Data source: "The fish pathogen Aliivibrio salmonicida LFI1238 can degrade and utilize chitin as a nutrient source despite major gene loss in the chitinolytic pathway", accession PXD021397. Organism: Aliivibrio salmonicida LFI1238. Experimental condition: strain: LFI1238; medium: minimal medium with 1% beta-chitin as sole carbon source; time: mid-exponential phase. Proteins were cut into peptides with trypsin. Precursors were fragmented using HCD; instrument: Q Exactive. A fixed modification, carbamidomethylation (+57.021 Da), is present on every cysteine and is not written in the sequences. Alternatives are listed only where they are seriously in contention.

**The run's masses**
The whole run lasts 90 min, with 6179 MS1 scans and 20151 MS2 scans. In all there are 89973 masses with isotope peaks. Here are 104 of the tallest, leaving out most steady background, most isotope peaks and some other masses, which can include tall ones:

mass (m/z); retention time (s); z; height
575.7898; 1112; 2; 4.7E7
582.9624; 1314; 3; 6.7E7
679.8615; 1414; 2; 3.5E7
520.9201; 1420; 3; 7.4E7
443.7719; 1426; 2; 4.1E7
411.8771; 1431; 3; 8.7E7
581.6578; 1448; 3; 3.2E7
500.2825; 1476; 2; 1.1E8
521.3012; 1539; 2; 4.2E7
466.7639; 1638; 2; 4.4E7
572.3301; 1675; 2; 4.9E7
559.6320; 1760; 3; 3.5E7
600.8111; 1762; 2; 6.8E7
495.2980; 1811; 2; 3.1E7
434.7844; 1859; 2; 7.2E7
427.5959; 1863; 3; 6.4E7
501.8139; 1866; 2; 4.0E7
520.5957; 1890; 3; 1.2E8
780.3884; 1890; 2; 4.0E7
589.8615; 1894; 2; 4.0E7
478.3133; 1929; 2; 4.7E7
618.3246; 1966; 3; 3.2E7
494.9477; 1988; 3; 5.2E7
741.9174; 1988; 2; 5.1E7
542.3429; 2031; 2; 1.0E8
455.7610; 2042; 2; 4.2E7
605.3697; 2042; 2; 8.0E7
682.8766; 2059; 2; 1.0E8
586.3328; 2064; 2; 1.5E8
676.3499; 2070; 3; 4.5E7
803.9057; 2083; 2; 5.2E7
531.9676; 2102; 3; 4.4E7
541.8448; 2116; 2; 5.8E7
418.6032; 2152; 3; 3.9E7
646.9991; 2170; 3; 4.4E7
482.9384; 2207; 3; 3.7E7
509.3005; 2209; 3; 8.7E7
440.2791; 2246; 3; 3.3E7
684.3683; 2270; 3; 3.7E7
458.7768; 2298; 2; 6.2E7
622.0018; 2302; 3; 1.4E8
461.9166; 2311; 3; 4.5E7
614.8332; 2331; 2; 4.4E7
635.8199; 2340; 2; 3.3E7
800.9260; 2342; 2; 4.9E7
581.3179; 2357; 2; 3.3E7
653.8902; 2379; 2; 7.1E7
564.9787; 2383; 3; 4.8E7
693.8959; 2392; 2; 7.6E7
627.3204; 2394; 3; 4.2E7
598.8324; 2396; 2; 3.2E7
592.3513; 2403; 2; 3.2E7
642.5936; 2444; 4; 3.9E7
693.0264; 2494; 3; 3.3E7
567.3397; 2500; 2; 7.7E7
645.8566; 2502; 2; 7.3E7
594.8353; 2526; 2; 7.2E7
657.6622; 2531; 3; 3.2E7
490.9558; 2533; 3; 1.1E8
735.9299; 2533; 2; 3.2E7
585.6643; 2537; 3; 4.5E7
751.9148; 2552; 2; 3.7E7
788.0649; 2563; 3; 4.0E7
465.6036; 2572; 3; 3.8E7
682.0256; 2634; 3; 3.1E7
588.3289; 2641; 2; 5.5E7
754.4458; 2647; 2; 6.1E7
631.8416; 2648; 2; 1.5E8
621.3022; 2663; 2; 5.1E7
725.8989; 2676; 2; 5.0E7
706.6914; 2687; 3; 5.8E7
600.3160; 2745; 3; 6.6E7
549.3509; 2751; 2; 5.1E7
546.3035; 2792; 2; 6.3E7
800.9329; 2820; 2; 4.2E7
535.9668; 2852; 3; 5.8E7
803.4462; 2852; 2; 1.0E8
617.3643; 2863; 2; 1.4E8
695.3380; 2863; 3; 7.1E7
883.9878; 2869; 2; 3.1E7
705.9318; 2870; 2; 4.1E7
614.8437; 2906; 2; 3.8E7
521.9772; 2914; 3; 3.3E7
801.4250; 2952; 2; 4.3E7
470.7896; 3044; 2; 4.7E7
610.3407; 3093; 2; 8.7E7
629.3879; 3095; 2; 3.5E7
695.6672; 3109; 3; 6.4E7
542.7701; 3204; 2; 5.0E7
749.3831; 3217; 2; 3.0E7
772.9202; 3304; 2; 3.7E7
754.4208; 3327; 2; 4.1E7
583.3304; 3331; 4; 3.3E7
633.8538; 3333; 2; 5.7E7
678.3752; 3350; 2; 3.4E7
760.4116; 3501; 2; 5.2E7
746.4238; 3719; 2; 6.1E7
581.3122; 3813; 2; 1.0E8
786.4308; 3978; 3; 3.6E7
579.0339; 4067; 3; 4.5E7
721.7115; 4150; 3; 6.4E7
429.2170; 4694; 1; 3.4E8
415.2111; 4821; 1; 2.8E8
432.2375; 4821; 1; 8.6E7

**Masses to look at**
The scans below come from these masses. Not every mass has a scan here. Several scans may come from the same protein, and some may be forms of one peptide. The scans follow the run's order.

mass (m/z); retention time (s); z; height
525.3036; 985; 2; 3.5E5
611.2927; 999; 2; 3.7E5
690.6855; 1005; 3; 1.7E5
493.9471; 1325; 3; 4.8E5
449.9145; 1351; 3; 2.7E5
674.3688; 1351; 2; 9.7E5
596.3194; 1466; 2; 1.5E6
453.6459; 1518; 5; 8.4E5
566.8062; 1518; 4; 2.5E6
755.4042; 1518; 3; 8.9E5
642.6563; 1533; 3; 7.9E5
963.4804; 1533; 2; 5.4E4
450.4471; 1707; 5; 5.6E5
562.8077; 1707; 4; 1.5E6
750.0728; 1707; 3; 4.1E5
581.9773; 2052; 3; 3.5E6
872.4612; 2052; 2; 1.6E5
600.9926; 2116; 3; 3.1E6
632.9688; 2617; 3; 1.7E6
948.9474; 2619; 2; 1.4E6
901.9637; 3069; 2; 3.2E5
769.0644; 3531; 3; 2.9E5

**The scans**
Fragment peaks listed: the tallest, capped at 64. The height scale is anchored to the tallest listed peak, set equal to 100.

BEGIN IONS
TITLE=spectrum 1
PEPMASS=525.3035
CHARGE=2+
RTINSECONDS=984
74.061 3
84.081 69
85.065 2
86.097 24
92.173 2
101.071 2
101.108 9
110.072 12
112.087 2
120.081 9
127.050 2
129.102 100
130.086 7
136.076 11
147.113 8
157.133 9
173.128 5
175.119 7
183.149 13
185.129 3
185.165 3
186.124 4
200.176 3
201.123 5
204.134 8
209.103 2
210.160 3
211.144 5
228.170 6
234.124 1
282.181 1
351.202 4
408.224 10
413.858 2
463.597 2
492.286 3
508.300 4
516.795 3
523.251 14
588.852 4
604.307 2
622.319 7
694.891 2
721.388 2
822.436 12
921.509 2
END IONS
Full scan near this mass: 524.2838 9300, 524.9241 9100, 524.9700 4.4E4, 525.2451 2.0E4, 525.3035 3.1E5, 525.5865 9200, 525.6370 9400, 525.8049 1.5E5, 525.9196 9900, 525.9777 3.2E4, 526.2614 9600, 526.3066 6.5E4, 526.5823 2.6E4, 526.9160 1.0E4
Likeliest peptide: KVTVVN[+0.9840]GFGK [99%]
Source protein: Dihydrolipoyl dehydrogenase (lpdA, B6ELF5)
Explained peaks:
m/z 74.061: immonium T
m/z 84.081: immonium K-NH3
m/z 101.108: a1
m/z 120.081: immonium F
m/z 129.102: y1-H2O
m/z 130.086: y1-NH3
m/z 147.113: y1
m/z 186.124: y2-H2O
m/z 200.176: a2
m/z 204.134: y2
m/z 210.160: b2-H2O
m/z 211.144: b2-NH3
m/z 228.170: b2
m/z 351.202: y3
m/z 408.224: y4
m/z 523.251: y5
m/z 622.319: y6
m/z 721.388: y7
m/z 822.436: y8
m/z 921.509: y9

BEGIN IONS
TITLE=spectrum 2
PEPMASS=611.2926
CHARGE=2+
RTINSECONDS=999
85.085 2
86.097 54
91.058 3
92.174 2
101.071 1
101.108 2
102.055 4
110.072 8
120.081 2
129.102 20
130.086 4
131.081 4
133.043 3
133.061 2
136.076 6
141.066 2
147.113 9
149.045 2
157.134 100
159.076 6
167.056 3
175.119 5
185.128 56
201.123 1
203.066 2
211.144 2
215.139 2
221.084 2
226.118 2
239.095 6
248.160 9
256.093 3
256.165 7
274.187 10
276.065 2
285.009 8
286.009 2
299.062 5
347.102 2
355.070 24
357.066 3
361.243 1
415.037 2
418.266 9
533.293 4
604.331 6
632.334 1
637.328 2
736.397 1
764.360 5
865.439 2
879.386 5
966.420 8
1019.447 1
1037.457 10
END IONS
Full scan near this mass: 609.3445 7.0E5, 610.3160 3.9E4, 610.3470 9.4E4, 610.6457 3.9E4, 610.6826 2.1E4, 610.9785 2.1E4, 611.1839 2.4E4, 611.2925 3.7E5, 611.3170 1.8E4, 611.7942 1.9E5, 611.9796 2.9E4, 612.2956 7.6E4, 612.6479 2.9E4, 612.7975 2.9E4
Likeliest peptide: AIASDCADGLTK [99%]
Source protein: Dihydrolipoyl dehydrogenase (lpdA, B6ELF5)
Explained peaks:
m/z 86.097: immonium L/I
m/z 101.108: immonium K
m/z 129.102: y1-H2O
m/z 130.086: y1-NH3
m/z 131.081: internal AS-CO
m/z 133.043: immonium C(cam)
m/z 141.066: internal AS-H2O
m/z 147.113: y1
m/z 157.134: a2
m/z 159.076: internal AS
m/z 185.128: b2
m/z 203.066: internal SD
m/z 215.139: internal LT
m/z 248.160: y2
m/z 256.165: b3
m/z 276.065: internal DC
m/z 347.102: internal DCA
m/z 361.243: y3
m/z 418.266: y4
m/z 533.293: y5
m/z 604.331: y6
m/z 764.360: y7
m/z 879.386: y8
m/z 966.420: y9
m/z 1019.447: y10-H2O
m/z 1037.457: y10

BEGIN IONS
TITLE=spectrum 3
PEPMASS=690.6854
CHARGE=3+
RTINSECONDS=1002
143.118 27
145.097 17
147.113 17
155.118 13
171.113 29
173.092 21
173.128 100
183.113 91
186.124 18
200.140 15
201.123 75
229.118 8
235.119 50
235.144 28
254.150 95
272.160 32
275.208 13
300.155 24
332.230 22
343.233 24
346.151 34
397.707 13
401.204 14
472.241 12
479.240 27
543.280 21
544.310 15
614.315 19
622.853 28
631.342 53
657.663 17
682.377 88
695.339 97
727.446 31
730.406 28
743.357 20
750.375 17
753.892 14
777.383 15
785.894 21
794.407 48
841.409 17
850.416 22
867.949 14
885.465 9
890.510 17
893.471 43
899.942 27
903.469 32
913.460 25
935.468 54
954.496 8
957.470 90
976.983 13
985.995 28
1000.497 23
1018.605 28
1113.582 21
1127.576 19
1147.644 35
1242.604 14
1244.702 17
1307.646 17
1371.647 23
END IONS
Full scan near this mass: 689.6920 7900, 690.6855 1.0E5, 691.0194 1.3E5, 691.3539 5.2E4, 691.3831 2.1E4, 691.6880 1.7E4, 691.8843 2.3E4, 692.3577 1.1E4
Likeliest peptide: VTAVEAKEDGIYVSM[+15.9949]EGKK [99%]
Source protein: Dihydrolipoyl dehydrogenase (lpdA, B6ELF5)
Explained peaks:
m/z 143.118: internal AV-CO
m/z 145.097: internal TA-CO
m/z 147.113: y1
m/z 171.113: internal AV
m/z 173.092: internal TA
m/z 173.128: a2
m/z 183.113: b2-H2O
m/z 186.124: internal GK
m/z 200.140: internal AK
m/z 201.123: b2
m/z 229.118: internal VE
m/z 254.150: b3-H2O
m/z 272.160: b3
m/z 275.208: y2
m/z 300.155: internal AVE
m/z 332.230: y3
m/z 397.707: y7++
m/z 401.204: internal TAVE
m/z 472.241: b9++
m/z 479.240: y8++
m/z 544.310: y5-CH4SO
m/z 631.342: y6-CH4SO
m/z 657.663: y18+++
m/z 682.377: b7-NH3
m/z 695.339: y6
m/z 730.406: y7-CH4SO
m/z 750.375: y13++
m/z 753.892: y14-CH4SO++
m/z 777.383: y7-NH3
m/z 785.894: y14++
m/z 794.407: y7
m/z 841.409: y15-H2O++
m/z 850.416: y15++
m/z 867.949: y16-CH4SO++
m/z 893.471: y8-CH4SO
m/z 899.942: y16++
m/z 903.469: y17-CH4SO++
m/z 935.468: y17++
m/z 957.470: y8
m/z 976.983: y18-H2O++
m/z 985.995: y18++
m/z 1000.497: b10
m/z 1113.582: b11
m/z 1127.576: y10
m/z 1242.604: y11
m/z 1307.646: y12-CH4SO
m/z 1371.647: y12

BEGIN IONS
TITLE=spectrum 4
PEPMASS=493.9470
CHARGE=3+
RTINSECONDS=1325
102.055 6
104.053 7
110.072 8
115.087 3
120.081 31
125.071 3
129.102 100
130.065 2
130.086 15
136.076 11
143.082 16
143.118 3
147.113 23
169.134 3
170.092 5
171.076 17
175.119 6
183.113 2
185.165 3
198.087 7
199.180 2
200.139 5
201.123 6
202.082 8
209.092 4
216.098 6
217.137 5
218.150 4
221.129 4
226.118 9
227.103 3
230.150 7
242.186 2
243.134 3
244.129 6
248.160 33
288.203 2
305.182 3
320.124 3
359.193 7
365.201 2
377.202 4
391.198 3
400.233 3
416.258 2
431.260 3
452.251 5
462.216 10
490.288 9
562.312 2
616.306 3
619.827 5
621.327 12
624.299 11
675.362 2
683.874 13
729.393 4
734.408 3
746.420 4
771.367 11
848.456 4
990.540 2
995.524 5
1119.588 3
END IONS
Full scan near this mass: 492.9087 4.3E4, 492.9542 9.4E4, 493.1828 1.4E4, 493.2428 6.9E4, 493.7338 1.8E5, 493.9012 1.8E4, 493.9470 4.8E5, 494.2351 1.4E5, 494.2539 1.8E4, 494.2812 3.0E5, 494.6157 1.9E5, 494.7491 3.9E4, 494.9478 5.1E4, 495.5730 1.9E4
Likeliest peptide: IKDKFNLMLETK [99%]
Source protein: Dihydrolipoyl dehydrogenase (lpdA, B6ELF5)
Explained peaks:
m/z 102.055: immonium E
m/z 104.053: immonium M
m/z 120.081: immonium F
m/z 129.102: y1-H2O
m/z 130.086: y1-NH3
m/z 147.113: y1
m/z 230.150: y2-H2O
m/z 242.186: b2
m/z 248.160: y2
m/z 359.193: y3-H2O
m/z 365.201: b6-NH3++
m/z 377.202: y3
m/z 391.198: internal DKF
m/z 490.288: y4
m/z 562.312: y9++
m/z 619.827: y10++
m/z 621.327: y5
m/z 675.362: y11-NH3++
m/z 683.874: y11++
m/z 729.393: b6-NH3
m/z 734.408: y6
m/z 746.420: b6
m/z 848.456: y7
m/z 990.540: b8
m/z 995.524: y8

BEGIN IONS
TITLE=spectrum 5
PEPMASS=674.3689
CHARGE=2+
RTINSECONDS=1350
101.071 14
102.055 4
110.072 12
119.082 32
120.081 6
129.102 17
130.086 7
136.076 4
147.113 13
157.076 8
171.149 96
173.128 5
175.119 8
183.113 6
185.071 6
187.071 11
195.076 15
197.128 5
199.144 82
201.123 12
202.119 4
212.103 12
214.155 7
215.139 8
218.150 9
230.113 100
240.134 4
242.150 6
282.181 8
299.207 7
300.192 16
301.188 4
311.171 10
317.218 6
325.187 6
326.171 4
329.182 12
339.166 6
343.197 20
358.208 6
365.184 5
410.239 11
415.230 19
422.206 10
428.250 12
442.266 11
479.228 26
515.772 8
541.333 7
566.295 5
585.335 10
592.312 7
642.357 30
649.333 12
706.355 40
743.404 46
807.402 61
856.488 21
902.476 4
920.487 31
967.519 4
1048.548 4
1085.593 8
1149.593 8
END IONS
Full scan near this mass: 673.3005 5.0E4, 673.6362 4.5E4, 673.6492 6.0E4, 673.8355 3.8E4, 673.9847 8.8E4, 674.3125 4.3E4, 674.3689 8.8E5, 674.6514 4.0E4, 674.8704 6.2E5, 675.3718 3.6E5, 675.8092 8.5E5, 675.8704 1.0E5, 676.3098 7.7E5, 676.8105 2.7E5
Likeliest peptide: VVTQLTGGLGGM[+15.9949]AK [99%]
Source protein: Dihydrolipoyl dehydrogenase (lpdA, B6ELF5)
Explained peaks:
m/z 101.071: immonium Q
m/z 129.102: y1-H2O
m/z 130.086: y1-NH3
m/z 147.113: y1
m/z 171.149: a2
m/z 197.128: internal LT-H2O
m/z 199.144: b2
m/z 201.123: y2-NH3
m/z 202.119: internal TQ-CO
m/z 212.103: internal TQ-H2O
m/z 214.155: internal QL-CO
m/z 215.139: internal LT
m/z 218.150: y2
m/z 230.113: internal TQ
m/z 242.150: internal QL
m/z 282.181: b3-H2O
m/z 300.192: b3
m/z 301.188: y3-CH4SO
m/z 311.171: internal VTQ-H2O
m/z 325.187: internal TQL-H2O
m/z 329.182: internal VTQ
m/z 343.197: internal TQL
m/z 358.208: y4-CH4SO
m/z 365.184: y3
m/z 410.239: b4-H2O
m/z 415.230: y5-CH4SO
m/z 422.206: y4
m/z 428.250: b4
m/z 442.266: internal VTQL
m/z 479.228: y5
m/z 515.772: y11-H2O++
m/z 541.333: b5
m/z 566.295: y12-H2O++
m/z 585.335: y7-CH4SO
m/z 592.312: y6
m/z 642.357: y8-CH4SO
m/z 649.333: y7
m/z 706.355: y8
m/z 743.404: y9-CH4SO
m/z 807.402: y9
m/z 856.488: y10-CH4SO
m/z 902.476: y10-H2O
m/z 920.487: y10
m/z 1048.548: y11
m/z 1085.593: y12-CH4SO
m/z 1149.593: y12

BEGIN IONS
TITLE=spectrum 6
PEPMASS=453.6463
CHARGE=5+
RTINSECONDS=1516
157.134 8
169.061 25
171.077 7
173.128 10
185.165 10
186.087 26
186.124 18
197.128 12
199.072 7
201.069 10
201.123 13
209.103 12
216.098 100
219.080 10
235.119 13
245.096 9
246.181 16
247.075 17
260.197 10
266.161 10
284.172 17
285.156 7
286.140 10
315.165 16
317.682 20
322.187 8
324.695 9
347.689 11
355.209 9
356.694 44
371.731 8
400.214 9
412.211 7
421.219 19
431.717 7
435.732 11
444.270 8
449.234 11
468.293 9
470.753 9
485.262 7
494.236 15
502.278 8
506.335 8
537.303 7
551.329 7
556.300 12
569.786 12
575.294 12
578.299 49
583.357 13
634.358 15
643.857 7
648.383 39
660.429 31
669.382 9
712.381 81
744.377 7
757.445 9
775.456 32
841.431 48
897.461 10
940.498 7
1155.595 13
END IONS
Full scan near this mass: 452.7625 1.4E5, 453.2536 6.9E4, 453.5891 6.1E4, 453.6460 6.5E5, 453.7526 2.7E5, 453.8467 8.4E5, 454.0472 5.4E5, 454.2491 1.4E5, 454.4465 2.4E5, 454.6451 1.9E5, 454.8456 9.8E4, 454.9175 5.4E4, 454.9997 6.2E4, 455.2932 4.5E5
Likeliest peptide: TNVPHIHAIGDIVGQPM[+15.9949]LAHK [99%]
Source protein: Dihydrolipoyl dehydrogenase (lpdA, B6ELF5)
Explained peaks:
m/z 199.072: b2-NH3
m/z 216.098: b2
m/z 266.161: y2-H2O
m/z 284.172: y2
m/z 285.156: internal VGQ
m/z 286.140: internal IGD
m/z 315.165: b3
m/z 322.187: internal IHA
m/z 324.695: y6-CH4SO++
m/z 355.209: y3
m/z 356.694: y6++
m/z 400.214: b7++
m/z 435.732: b8++
m/z 449.234: y8++
m/z 468.293: y4
m/z 485.262: internal PHIH
m/z 551.329: y5-CH4SO
m/z 556.300: internal PHIHA
m/z 569.786: b11-NH3++
m/z 578.299: b11++
m/z 648.383: y6-CH4SO
m/z 669.382: internal PHIHAI
m/z 712.381: y6
m/z 897.461: y8
m/z 1155.595: b11

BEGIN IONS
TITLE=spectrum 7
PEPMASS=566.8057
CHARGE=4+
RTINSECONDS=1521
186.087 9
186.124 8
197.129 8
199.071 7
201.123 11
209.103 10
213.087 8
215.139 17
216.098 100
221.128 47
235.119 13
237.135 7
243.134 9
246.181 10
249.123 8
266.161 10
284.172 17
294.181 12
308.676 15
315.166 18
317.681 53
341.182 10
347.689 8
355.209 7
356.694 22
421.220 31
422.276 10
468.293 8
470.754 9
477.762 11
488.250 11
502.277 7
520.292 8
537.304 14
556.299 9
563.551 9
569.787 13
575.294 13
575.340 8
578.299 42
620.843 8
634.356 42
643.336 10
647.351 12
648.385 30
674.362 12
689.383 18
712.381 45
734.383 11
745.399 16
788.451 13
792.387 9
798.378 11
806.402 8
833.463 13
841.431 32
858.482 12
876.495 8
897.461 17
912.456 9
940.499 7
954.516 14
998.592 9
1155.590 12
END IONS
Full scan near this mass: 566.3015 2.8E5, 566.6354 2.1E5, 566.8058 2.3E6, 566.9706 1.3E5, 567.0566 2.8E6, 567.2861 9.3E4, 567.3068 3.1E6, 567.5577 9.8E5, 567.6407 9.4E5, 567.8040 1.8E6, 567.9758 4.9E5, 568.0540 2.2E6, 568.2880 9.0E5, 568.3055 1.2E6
The same neutral mass as scan 6, at another charge and at about the same time. Recurring here: that scan's b11, b11++, y2, y3, y4, y6, y6++ and y8.
Likeliest peptide: TNVPHIHAIGDIVGQPM[+15.9949]LAHK [90%]
Source protein: Dihydrolipoyl dehydrogenase (lpdA, B6ELF5)
Explained peaks:
m/z 199.071: b2-NH3
m/z 216.098: b2
m/z 266.161: y2-H2O
m/z 284.172: y2
m/z 315.166: b3
m/z 355.209: y3
m/z 356.694: y6++
m/z 468.293: y4
m/z 556.299: internal PHIHA
m/z 569.787: b11-NH3++
m/z 578.299: b11++
m/z 648.385: y6-CH4SO
m/z 712.381: y6
m/z 833.463: y8-CH4SO
m/z 897.461: y8
m/z 1155.590: b11
Probably mixed in: TFQTHSPIVNSIEVK (3+), giving y2 246.181, b2 249.123, y5 575.340, y6 689.383, y7 788.451, b8 912.456, y9 998.592

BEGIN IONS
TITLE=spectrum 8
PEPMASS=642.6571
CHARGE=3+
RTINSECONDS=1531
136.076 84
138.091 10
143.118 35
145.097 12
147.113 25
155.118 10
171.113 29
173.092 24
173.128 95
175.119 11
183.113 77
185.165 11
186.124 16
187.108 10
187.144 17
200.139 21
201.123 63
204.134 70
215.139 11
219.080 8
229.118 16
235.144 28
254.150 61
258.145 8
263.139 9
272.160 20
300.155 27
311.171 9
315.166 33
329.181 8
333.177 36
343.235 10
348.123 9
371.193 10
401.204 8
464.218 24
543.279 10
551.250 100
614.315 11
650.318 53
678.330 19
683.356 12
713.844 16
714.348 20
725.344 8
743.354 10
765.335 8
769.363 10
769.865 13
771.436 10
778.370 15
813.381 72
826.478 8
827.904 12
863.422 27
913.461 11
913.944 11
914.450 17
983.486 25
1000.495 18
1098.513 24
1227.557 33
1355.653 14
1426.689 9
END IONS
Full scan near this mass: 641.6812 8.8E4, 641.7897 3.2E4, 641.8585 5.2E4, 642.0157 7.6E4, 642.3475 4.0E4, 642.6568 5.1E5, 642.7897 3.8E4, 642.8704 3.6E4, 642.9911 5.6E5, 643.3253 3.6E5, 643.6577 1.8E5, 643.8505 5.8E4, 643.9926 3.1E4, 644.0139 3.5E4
Relative to scan 3, this peptide measures about 144.08 Da lighter. Shared peaks include that scan's b2, b3, b10 and y1. Shifted by that mass: that scan's y6 to 551.250 (y5 here), y7 to 650.318 (y6 here), y8 to 813.381 (y7 here), y10 to 983.486 (y9 here), y11 to 1098.513 (y10 here).
Likeliest peptide: VTAVEAKEDGIYVSMEGK [99%]
Source protein: Dihydrolipoyl dehydrogenase (lpdA, B6ELF5)
Explained peaks:
m/z 136.076: immonium Y
m/z 143.118: internal AV-CO
m/z 145.097: internal TA-CO
m/z 147.113: y1
m/z 171.113: internal AV
m/z 173.092: internal TA
m/z 173.128: a2
m/z 183.113: b2-H2O
m/z 186.124: y2-H2O
m/z 187.108: y2-NH3
m/z 200.139: internal AK
m/z 201.123: b2
m/z 204.134: y2
m/z 219.080: internal SM
m/z 229.118: internal VE
m/z 235.144: internal YV-CO
m/z 254.150: b3-H2O
m/z 258.145: internal KE
m/z 263.139: internal YV
m/z 272.160: b3
m/z 300.155: internal AVE
m/z 311.171: internal EAK-H2O
m/z 315.166: y3-H2O
m/z 329.181: internal EAK
m/z 333.177: y3
m/z 348.123: internal SME
m/z 371.193: internal AVEA
m/z 401.204: internal TAVE
m/z 464.218: y4
m/z 551.250: y5
m/z 650.318: y6
m/z 678.330: y12++
m/z 713.844: y13++
m/z 714.348: y13++ isotope
m/z 769.363: y14-H2O++
m/z 769.865: y14-H2O++ isotope
m/z 778.370: y14++
m/z 813.381: y7
m/z 827.904: y15++
m/z 863.422: y16++
m/z 913.944: y17++
m/z 914.450: y17++ isotope
m/z 983.486: y9
m/z 1000.495: b10
m/z 1098.513: y10
m/z 1227.557: y11
m/z 1355.653: y12
m/z 1426.689: y13

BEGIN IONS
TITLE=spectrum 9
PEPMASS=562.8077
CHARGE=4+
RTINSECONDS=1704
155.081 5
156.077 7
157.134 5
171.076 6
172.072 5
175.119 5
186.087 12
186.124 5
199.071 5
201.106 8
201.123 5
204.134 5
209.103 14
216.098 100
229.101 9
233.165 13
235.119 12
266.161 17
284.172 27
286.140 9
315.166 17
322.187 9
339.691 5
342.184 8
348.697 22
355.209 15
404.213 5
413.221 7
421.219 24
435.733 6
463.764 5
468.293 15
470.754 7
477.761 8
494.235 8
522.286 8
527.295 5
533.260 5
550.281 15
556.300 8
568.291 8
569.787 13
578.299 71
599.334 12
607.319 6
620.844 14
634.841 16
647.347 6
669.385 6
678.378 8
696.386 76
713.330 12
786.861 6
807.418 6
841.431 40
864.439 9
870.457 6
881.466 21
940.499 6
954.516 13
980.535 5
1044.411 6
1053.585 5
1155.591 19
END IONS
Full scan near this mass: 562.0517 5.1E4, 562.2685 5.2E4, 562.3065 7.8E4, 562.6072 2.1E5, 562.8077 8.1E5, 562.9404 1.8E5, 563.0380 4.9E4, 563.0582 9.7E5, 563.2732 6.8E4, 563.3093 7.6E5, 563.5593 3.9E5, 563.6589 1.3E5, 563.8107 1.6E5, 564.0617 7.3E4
Against scan 7, the neutral mass is about 15.99 Da lighter. Recurring here: scan 7's b2, b3, b11, b11++, y2, y3 and y4. Moved by the same mass, divided by the ion's charge: scan 7's y6 to 696.386, y6++ to 348.697, y8 to 881.466.
Likeliest peptide: TNVPHIHAIGDIVGQPMLAHK [99%]
Source protein: Dihydrolipoyl dehydrogenase (lpdA, B6ELF5)
Explained peaks:
m/z 186.087: internal GQ
m/z 199.071: b2-NH3
m/z 201.106: internal PM-CO
m/z 209.103: internal HA
m/z 216.098: b2
m/z 229.101: internal PM
m/z 235.119: internal PH
m/z 266.161: y2-H2O
m/z 284.172: y2
m/z 286.140: internal IGD
m/z 315.166: b3
m/z 322.187: internal IHA
m/z 342.184: internal PML
m/z 348.697: y6++
m/z 355.209: y3
m/z 404.213: y7-NH3++
m/z 413.221: internal PMLA
m/z 435.733: b8++
m/z 468.293: y4
m/z 550.281: internal PMLAH
m/z 556.300: internal PHIHA
m/z 569.787: b11-NH3++
m/z 578.299: b11++
m/z 599.334: y5
m/z 634.841: b12++
m/z 669.385: internal PHIHAI
m/z 678.378: y19+++
m/z 696.386: y6
m/z 807.418: y7-NH3
m/z 864.439: y8-NH3
m/z 870.457: b8
m/z 881.466: y8
m/z 980.535: y9
m/z 1155.591: b11

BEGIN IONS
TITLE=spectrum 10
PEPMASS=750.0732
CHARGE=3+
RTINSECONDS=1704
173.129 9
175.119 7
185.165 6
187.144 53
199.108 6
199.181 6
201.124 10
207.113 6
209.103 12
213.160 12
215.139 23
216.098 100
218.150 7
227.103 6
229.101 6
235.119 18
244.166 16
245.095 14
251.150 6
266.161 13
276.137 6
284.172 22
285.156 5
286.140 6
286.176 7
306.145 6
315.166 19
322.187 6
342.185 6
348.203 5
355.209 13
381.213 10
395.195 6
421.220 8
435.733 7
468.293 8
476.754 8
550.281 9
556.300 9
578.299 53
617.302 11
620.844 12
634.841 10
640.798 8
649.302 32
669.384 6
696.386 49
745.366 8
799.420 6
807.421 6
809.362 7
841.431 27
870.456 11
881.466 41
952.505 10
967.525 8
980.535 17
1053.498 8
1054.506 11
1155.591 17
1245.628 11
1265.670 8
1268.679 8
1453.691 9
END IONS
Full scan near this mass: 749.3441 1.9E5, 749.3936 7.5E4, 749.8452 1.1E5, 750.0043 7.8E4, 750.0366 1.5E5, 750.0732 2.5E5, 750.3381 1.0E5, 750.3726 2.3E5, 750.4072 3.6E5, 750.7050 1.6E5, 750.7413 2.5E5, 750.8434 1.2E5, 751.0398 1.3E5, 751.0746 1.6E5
The same neutral mass as scan 9, at another charge and at about the same time. Recurring here: that scan's b11++, b12++, y2, y3, y4, y6, y8 and y9.
Likeliest peptide: TNVPHIHAIGDIVGQPMLAHK [99%]
Source protein: Dihydrolipoyl dehydrogenase (lpdA, B6ELF5)
Explained peaks:
m/z 185.165: internal IV-CO
m/z 209.103: internal HA
m/z 213.160: internal IV
m/z 216.098: b2
m/z 229.101: internal PM
m/z 235.119: internal PH
m/z 251.150: internal HI
m/z 266.161: y2-H2O
m/z 284.172: y2
m/z 285.156: internal VGQ
m/z 286.140: internal IGD
m/z 315.166: b3
m/z 322.187: internal IHA
m/z 342.185: internal PML
m/z 348.203: internal PHI
m/z 355.209: y3
m/z 395.195: b4-NH3
m/z 435.733: b8++
m/z 468.293: y4
m/z 550.281: internal PMLAH
m/z 556.300: internal PHIHA
m/z 578.299: b11++
m/z 634.841: b12++
m/z 669.384: internal PHIHAI
m/z 696.386: y6
m/z 799.420: b7
m/z 807.421: y7-NH3
m/z 870.456: b8
m/z 881.466: y8
m/z 967.525: y18++
m/z 980.535: y9
m/z 1155.591: b11
m/z 1265.670: y12
m/z 1268.679: b12

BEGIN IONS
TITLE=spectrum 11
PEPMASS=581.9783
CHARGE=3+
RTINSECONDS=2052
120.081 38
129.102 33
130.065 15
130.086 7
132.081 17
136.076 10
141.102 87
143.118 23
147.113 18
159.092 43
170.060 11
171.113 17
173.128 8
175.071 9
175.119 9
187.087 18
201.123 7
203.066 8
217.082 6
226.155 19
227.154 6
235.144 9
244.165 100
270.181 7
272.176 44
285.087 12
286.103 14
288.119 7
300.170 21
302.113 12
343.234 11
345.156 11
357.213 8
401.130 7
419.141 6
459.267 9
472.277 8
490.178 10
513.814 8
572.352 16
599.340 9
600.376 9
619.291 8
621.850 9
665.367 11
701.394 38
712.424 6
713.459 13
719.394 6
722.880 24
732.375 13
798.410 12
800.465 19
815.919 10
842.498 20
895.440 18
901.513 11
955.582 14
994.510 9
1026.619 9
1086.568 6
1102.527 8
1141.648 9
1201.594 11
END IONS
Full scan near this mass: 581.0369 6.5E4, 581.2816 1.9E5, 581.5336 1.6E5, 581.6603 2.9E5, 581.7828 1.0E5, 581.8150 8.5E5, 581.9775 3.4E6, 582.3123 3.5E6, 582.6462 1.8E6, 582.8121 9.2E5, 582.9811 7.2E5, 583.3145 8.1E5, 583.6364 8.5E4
Likeliest peptide: IWDSTDALELKEVPK [99%]
Source protein: Dihydrolipoyl dehydrogenase (lpdA, B6ELF5)
Explained peaks:
m/z 129.102: y1-H2O
m/z 130.086: y1-NH3
m/z 147.113: y1
m/z 159.092: immonium W
m/z 226.155: y2-H2O
m/z 244.165: y2
m/z 272.176: a2
m/z 288.119: internal TDA
m/z 300.170: b2
m/z 343.234: y3
m/z 357.213: internal KEV
m/z 419.141: internal DSTD
m/z 472.277: y4
m/z 513.814: y9++
m/z 600.376: y5
m/z 621.850: y11++
m/z 665.367: y12++
m/z 713.459: y6
m/z 722.880: y13++
m/z 815.919: y14++
m/z 842.498: y7
m/z 955.582: y8
m/z 1026.619: y9
m/z 1141.648: y10

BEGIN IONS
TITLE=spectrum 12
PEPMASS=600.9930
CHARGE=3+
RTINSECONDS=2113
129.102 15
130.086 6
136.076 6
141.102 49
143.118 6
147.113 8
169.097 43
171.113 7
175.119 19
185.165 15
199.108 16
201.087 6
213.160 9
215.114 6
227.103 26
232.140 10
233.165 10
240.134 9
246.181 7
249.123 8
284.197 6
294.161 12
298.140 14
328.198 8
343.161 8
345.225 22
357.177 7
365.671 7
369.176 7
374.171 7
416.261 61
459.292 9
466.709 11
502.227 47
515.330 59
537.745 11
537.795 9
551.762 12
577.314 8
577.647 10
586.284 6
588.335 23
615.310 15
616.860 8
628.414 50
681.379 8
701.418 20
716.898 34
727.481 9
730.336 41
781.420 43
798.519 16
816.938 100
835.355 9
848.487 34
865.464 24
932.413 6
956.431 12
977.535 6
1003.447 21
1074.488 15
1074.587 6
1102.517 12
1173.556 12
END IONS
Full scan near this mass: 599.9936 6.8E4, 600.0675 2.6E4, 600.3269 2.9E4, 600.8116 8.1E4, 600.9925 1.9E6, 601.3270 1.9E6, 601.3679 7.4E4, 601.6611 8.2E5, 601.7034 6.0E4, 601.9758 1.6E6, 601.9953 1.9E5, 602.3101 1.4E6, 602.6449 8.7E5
Likeliest peptide: APAEAERYDAVLVAIGR [99%]
Source protein: Dihydrolipoyl dehydrogenase (lpdA, B6ELF5)
Explained peaks:
m/z 136.076: immonium Y
m/z 141.102: a2
m/z 143.118: internal AV-CO
m/z 169.097: b2
m/z 171.113: internal AV
m/z 175.119: y1
m/z 185.165: internal VL-CO
m/z 201.087: internal AE
m/z 213.160: internal VL
m/z 215.114: y2-NH3
m/z 232.140: y2
m/z 240.134: b3
m/z 284.197: internal AVL
m/z 298.140: internal PAE
m/z 328.198: y3-NH3
m/z 345.225: y3
m/z 369.176: b4
m/z 416.261: y4
m/z 502.227: b9++
m/z 515.330: y5
m/z 537.745: b10++
m/z 577.314: y16+++
m/z 577.647: y16+++ isotope
m/z 616.860: y11++
m/z 628.414: y6
m/z 681.379: y12++
m/z 716.898: y13++
m/z 727.481: y7
m/z 781.420: y14++
m/z 798.519: y8
m/z 816.938: y15++
m/z 865.464: y16++
m/z 1003.447: b9
m/z 1074.488: b10
m/z 1173.556: b11
Probably mixed in: SGDKNIDPEFIENVVK (3+), giving y1 147.113, y2 246.181, y4 459.292, y5 588.335, b6 615.310, y6 701.418, b7 730.336, y7 848.487, b9 956.431, y8 977.535, y9 1074.587

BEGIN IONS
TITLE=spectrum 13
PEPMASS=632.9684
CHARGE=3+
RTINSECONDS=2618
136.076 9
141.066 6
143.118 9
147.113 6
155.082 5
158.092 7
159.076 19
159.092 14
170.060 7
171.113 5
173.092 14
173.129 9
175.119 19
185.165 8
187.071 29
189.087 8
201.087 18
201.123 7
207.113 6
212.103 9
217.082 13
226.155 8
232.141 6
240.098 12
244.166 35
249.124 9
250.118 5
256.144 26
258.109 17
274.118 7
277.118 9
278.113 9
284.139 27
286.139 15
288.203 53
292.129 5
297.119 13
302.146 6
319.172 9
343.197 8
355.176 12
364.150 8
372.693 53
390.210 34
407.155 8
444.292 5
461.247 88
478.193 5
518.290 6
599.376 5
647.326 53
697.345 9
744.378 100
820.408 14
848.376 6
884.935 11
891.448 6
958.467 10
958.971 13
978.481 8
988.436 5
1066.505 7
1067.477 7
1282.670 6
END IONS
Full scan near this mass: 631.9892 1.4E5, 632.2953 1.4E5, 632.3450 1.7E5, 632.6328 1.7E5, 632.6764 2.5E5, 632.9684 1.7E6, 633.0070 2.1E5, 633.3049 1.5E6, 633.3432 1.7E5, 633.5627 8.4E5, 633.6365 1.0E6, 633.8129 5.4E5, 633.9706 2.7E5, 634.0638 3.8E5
Likeliest peptide: AEGINYEAASFPWAASGR [99%]
Source protein: Dihydrolipoyl dehydrogenase (lpdA, B6ELF5)
Explained peaks:
m/z 136.076: immonium Y
m/z 141.066: internal AS-H2O
m/z 143.118: internal GI-CO
m/z 158.092: y1-NH3
m/z 159.076: internal AS
m/z 159.092: immonium W
m/z 171.113: internal GI
m/z 173.092: a2
m/z 175.119: y1
m/z 187.071: internal EG
m/z 201.087: b2
m/z 232.141: y2
m/z 240.098: b3-H2O
m/z 250.118: internal NY-CO
m/z 256.144: internal PW-CO
m/z 258.109: b3
m/z 278.113: internal NY
m/z 284.139: internal PW
m/z 302.146: y3-NH3
m/z 319.172: y3
m/z 355.176: internal PWA
m/z 364.150: internal YEA
m/z 372.693: y7++
m/z 390.210: y4
m/z 407.155: internal NYE
m/z 461.247: y5
m/z 478.193: internal NYEA
m/z 647.326: y6
m/z 744.378: y7
m/z 848.376: b8
m/z 891.448: y8
m/z 978.481: y9
m/z 988.436: b10-H2O

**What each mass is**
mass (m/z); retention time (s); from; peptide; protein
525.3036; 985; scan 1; KVTVVN[+0.9840]GFGK; lpdA
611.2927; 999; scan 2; AIASDCADGLTK; lpdA
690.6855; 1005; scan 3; VTAVEAKEDGIYVSM[+15.9949]EGKK; lpdA
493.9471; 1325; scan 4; IKDKFNLMLETK; lpdA
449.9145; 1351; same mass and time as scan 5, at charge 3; VVTQLTGGLGGM[+15.9949]AK; lpdA
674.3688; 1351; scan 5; VVTQLTGGLGGM[+15.9949]AK; lpdA
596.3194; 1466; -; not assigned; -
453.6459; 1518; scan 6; TNVPHIHAIGDIVGQPM[+15.9949]LAHK; lpdA
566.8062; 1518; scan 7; TNVPHIHAIGDIVGQPM[+15.9949]LAHK; lpdA
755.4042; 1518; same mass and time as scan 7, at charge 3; TNVPHIHAIGDIVGQPM[+15.9949]LAHK; lpdA
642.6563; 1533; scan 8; VTAVEAKEDGIYVSMEGK; lpdA
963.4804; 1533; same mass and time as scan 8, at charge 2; VTAVEAKEDGIYVSMEGK; lpdA
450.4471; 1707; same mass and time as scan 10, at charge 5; TNVPHIHAIGDIVGQPMLAHK; lpdA
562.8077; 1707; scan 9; TNVPHIHAIGDIVGQPMLAHK; lpdA
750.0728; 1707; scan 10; TNVPHIHAIGDIVGQPMLAHK; lpdA
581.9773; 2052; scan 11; IWDSTDALELKEVPK; lpdA
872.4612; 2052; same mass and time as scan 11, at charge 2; IWDSTDALELKEVPK; lpdA
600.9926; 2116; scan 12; APAEAERYDAVLVAIGR; lpdA
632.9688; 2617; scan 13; AEGINYEAASFPWAASGR; lpdA
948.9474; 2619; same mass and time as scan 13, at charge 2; AEGINYEAASFPWAASGR; lpdA
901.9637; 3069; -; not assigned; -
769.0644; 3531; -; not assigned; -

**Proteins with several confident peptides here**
- Scans 1, 2, 3, 4, 5, 6, 7, 8, 9, 10, 11, 12 and 13: 10 peptides of Dihydrolipoyl dehydrogenase (lpdA, B6ELF5). These scans cover residues 93-106, 109-118, 162-176, 226-273, 303-323 and 369-398 of its 475 residues.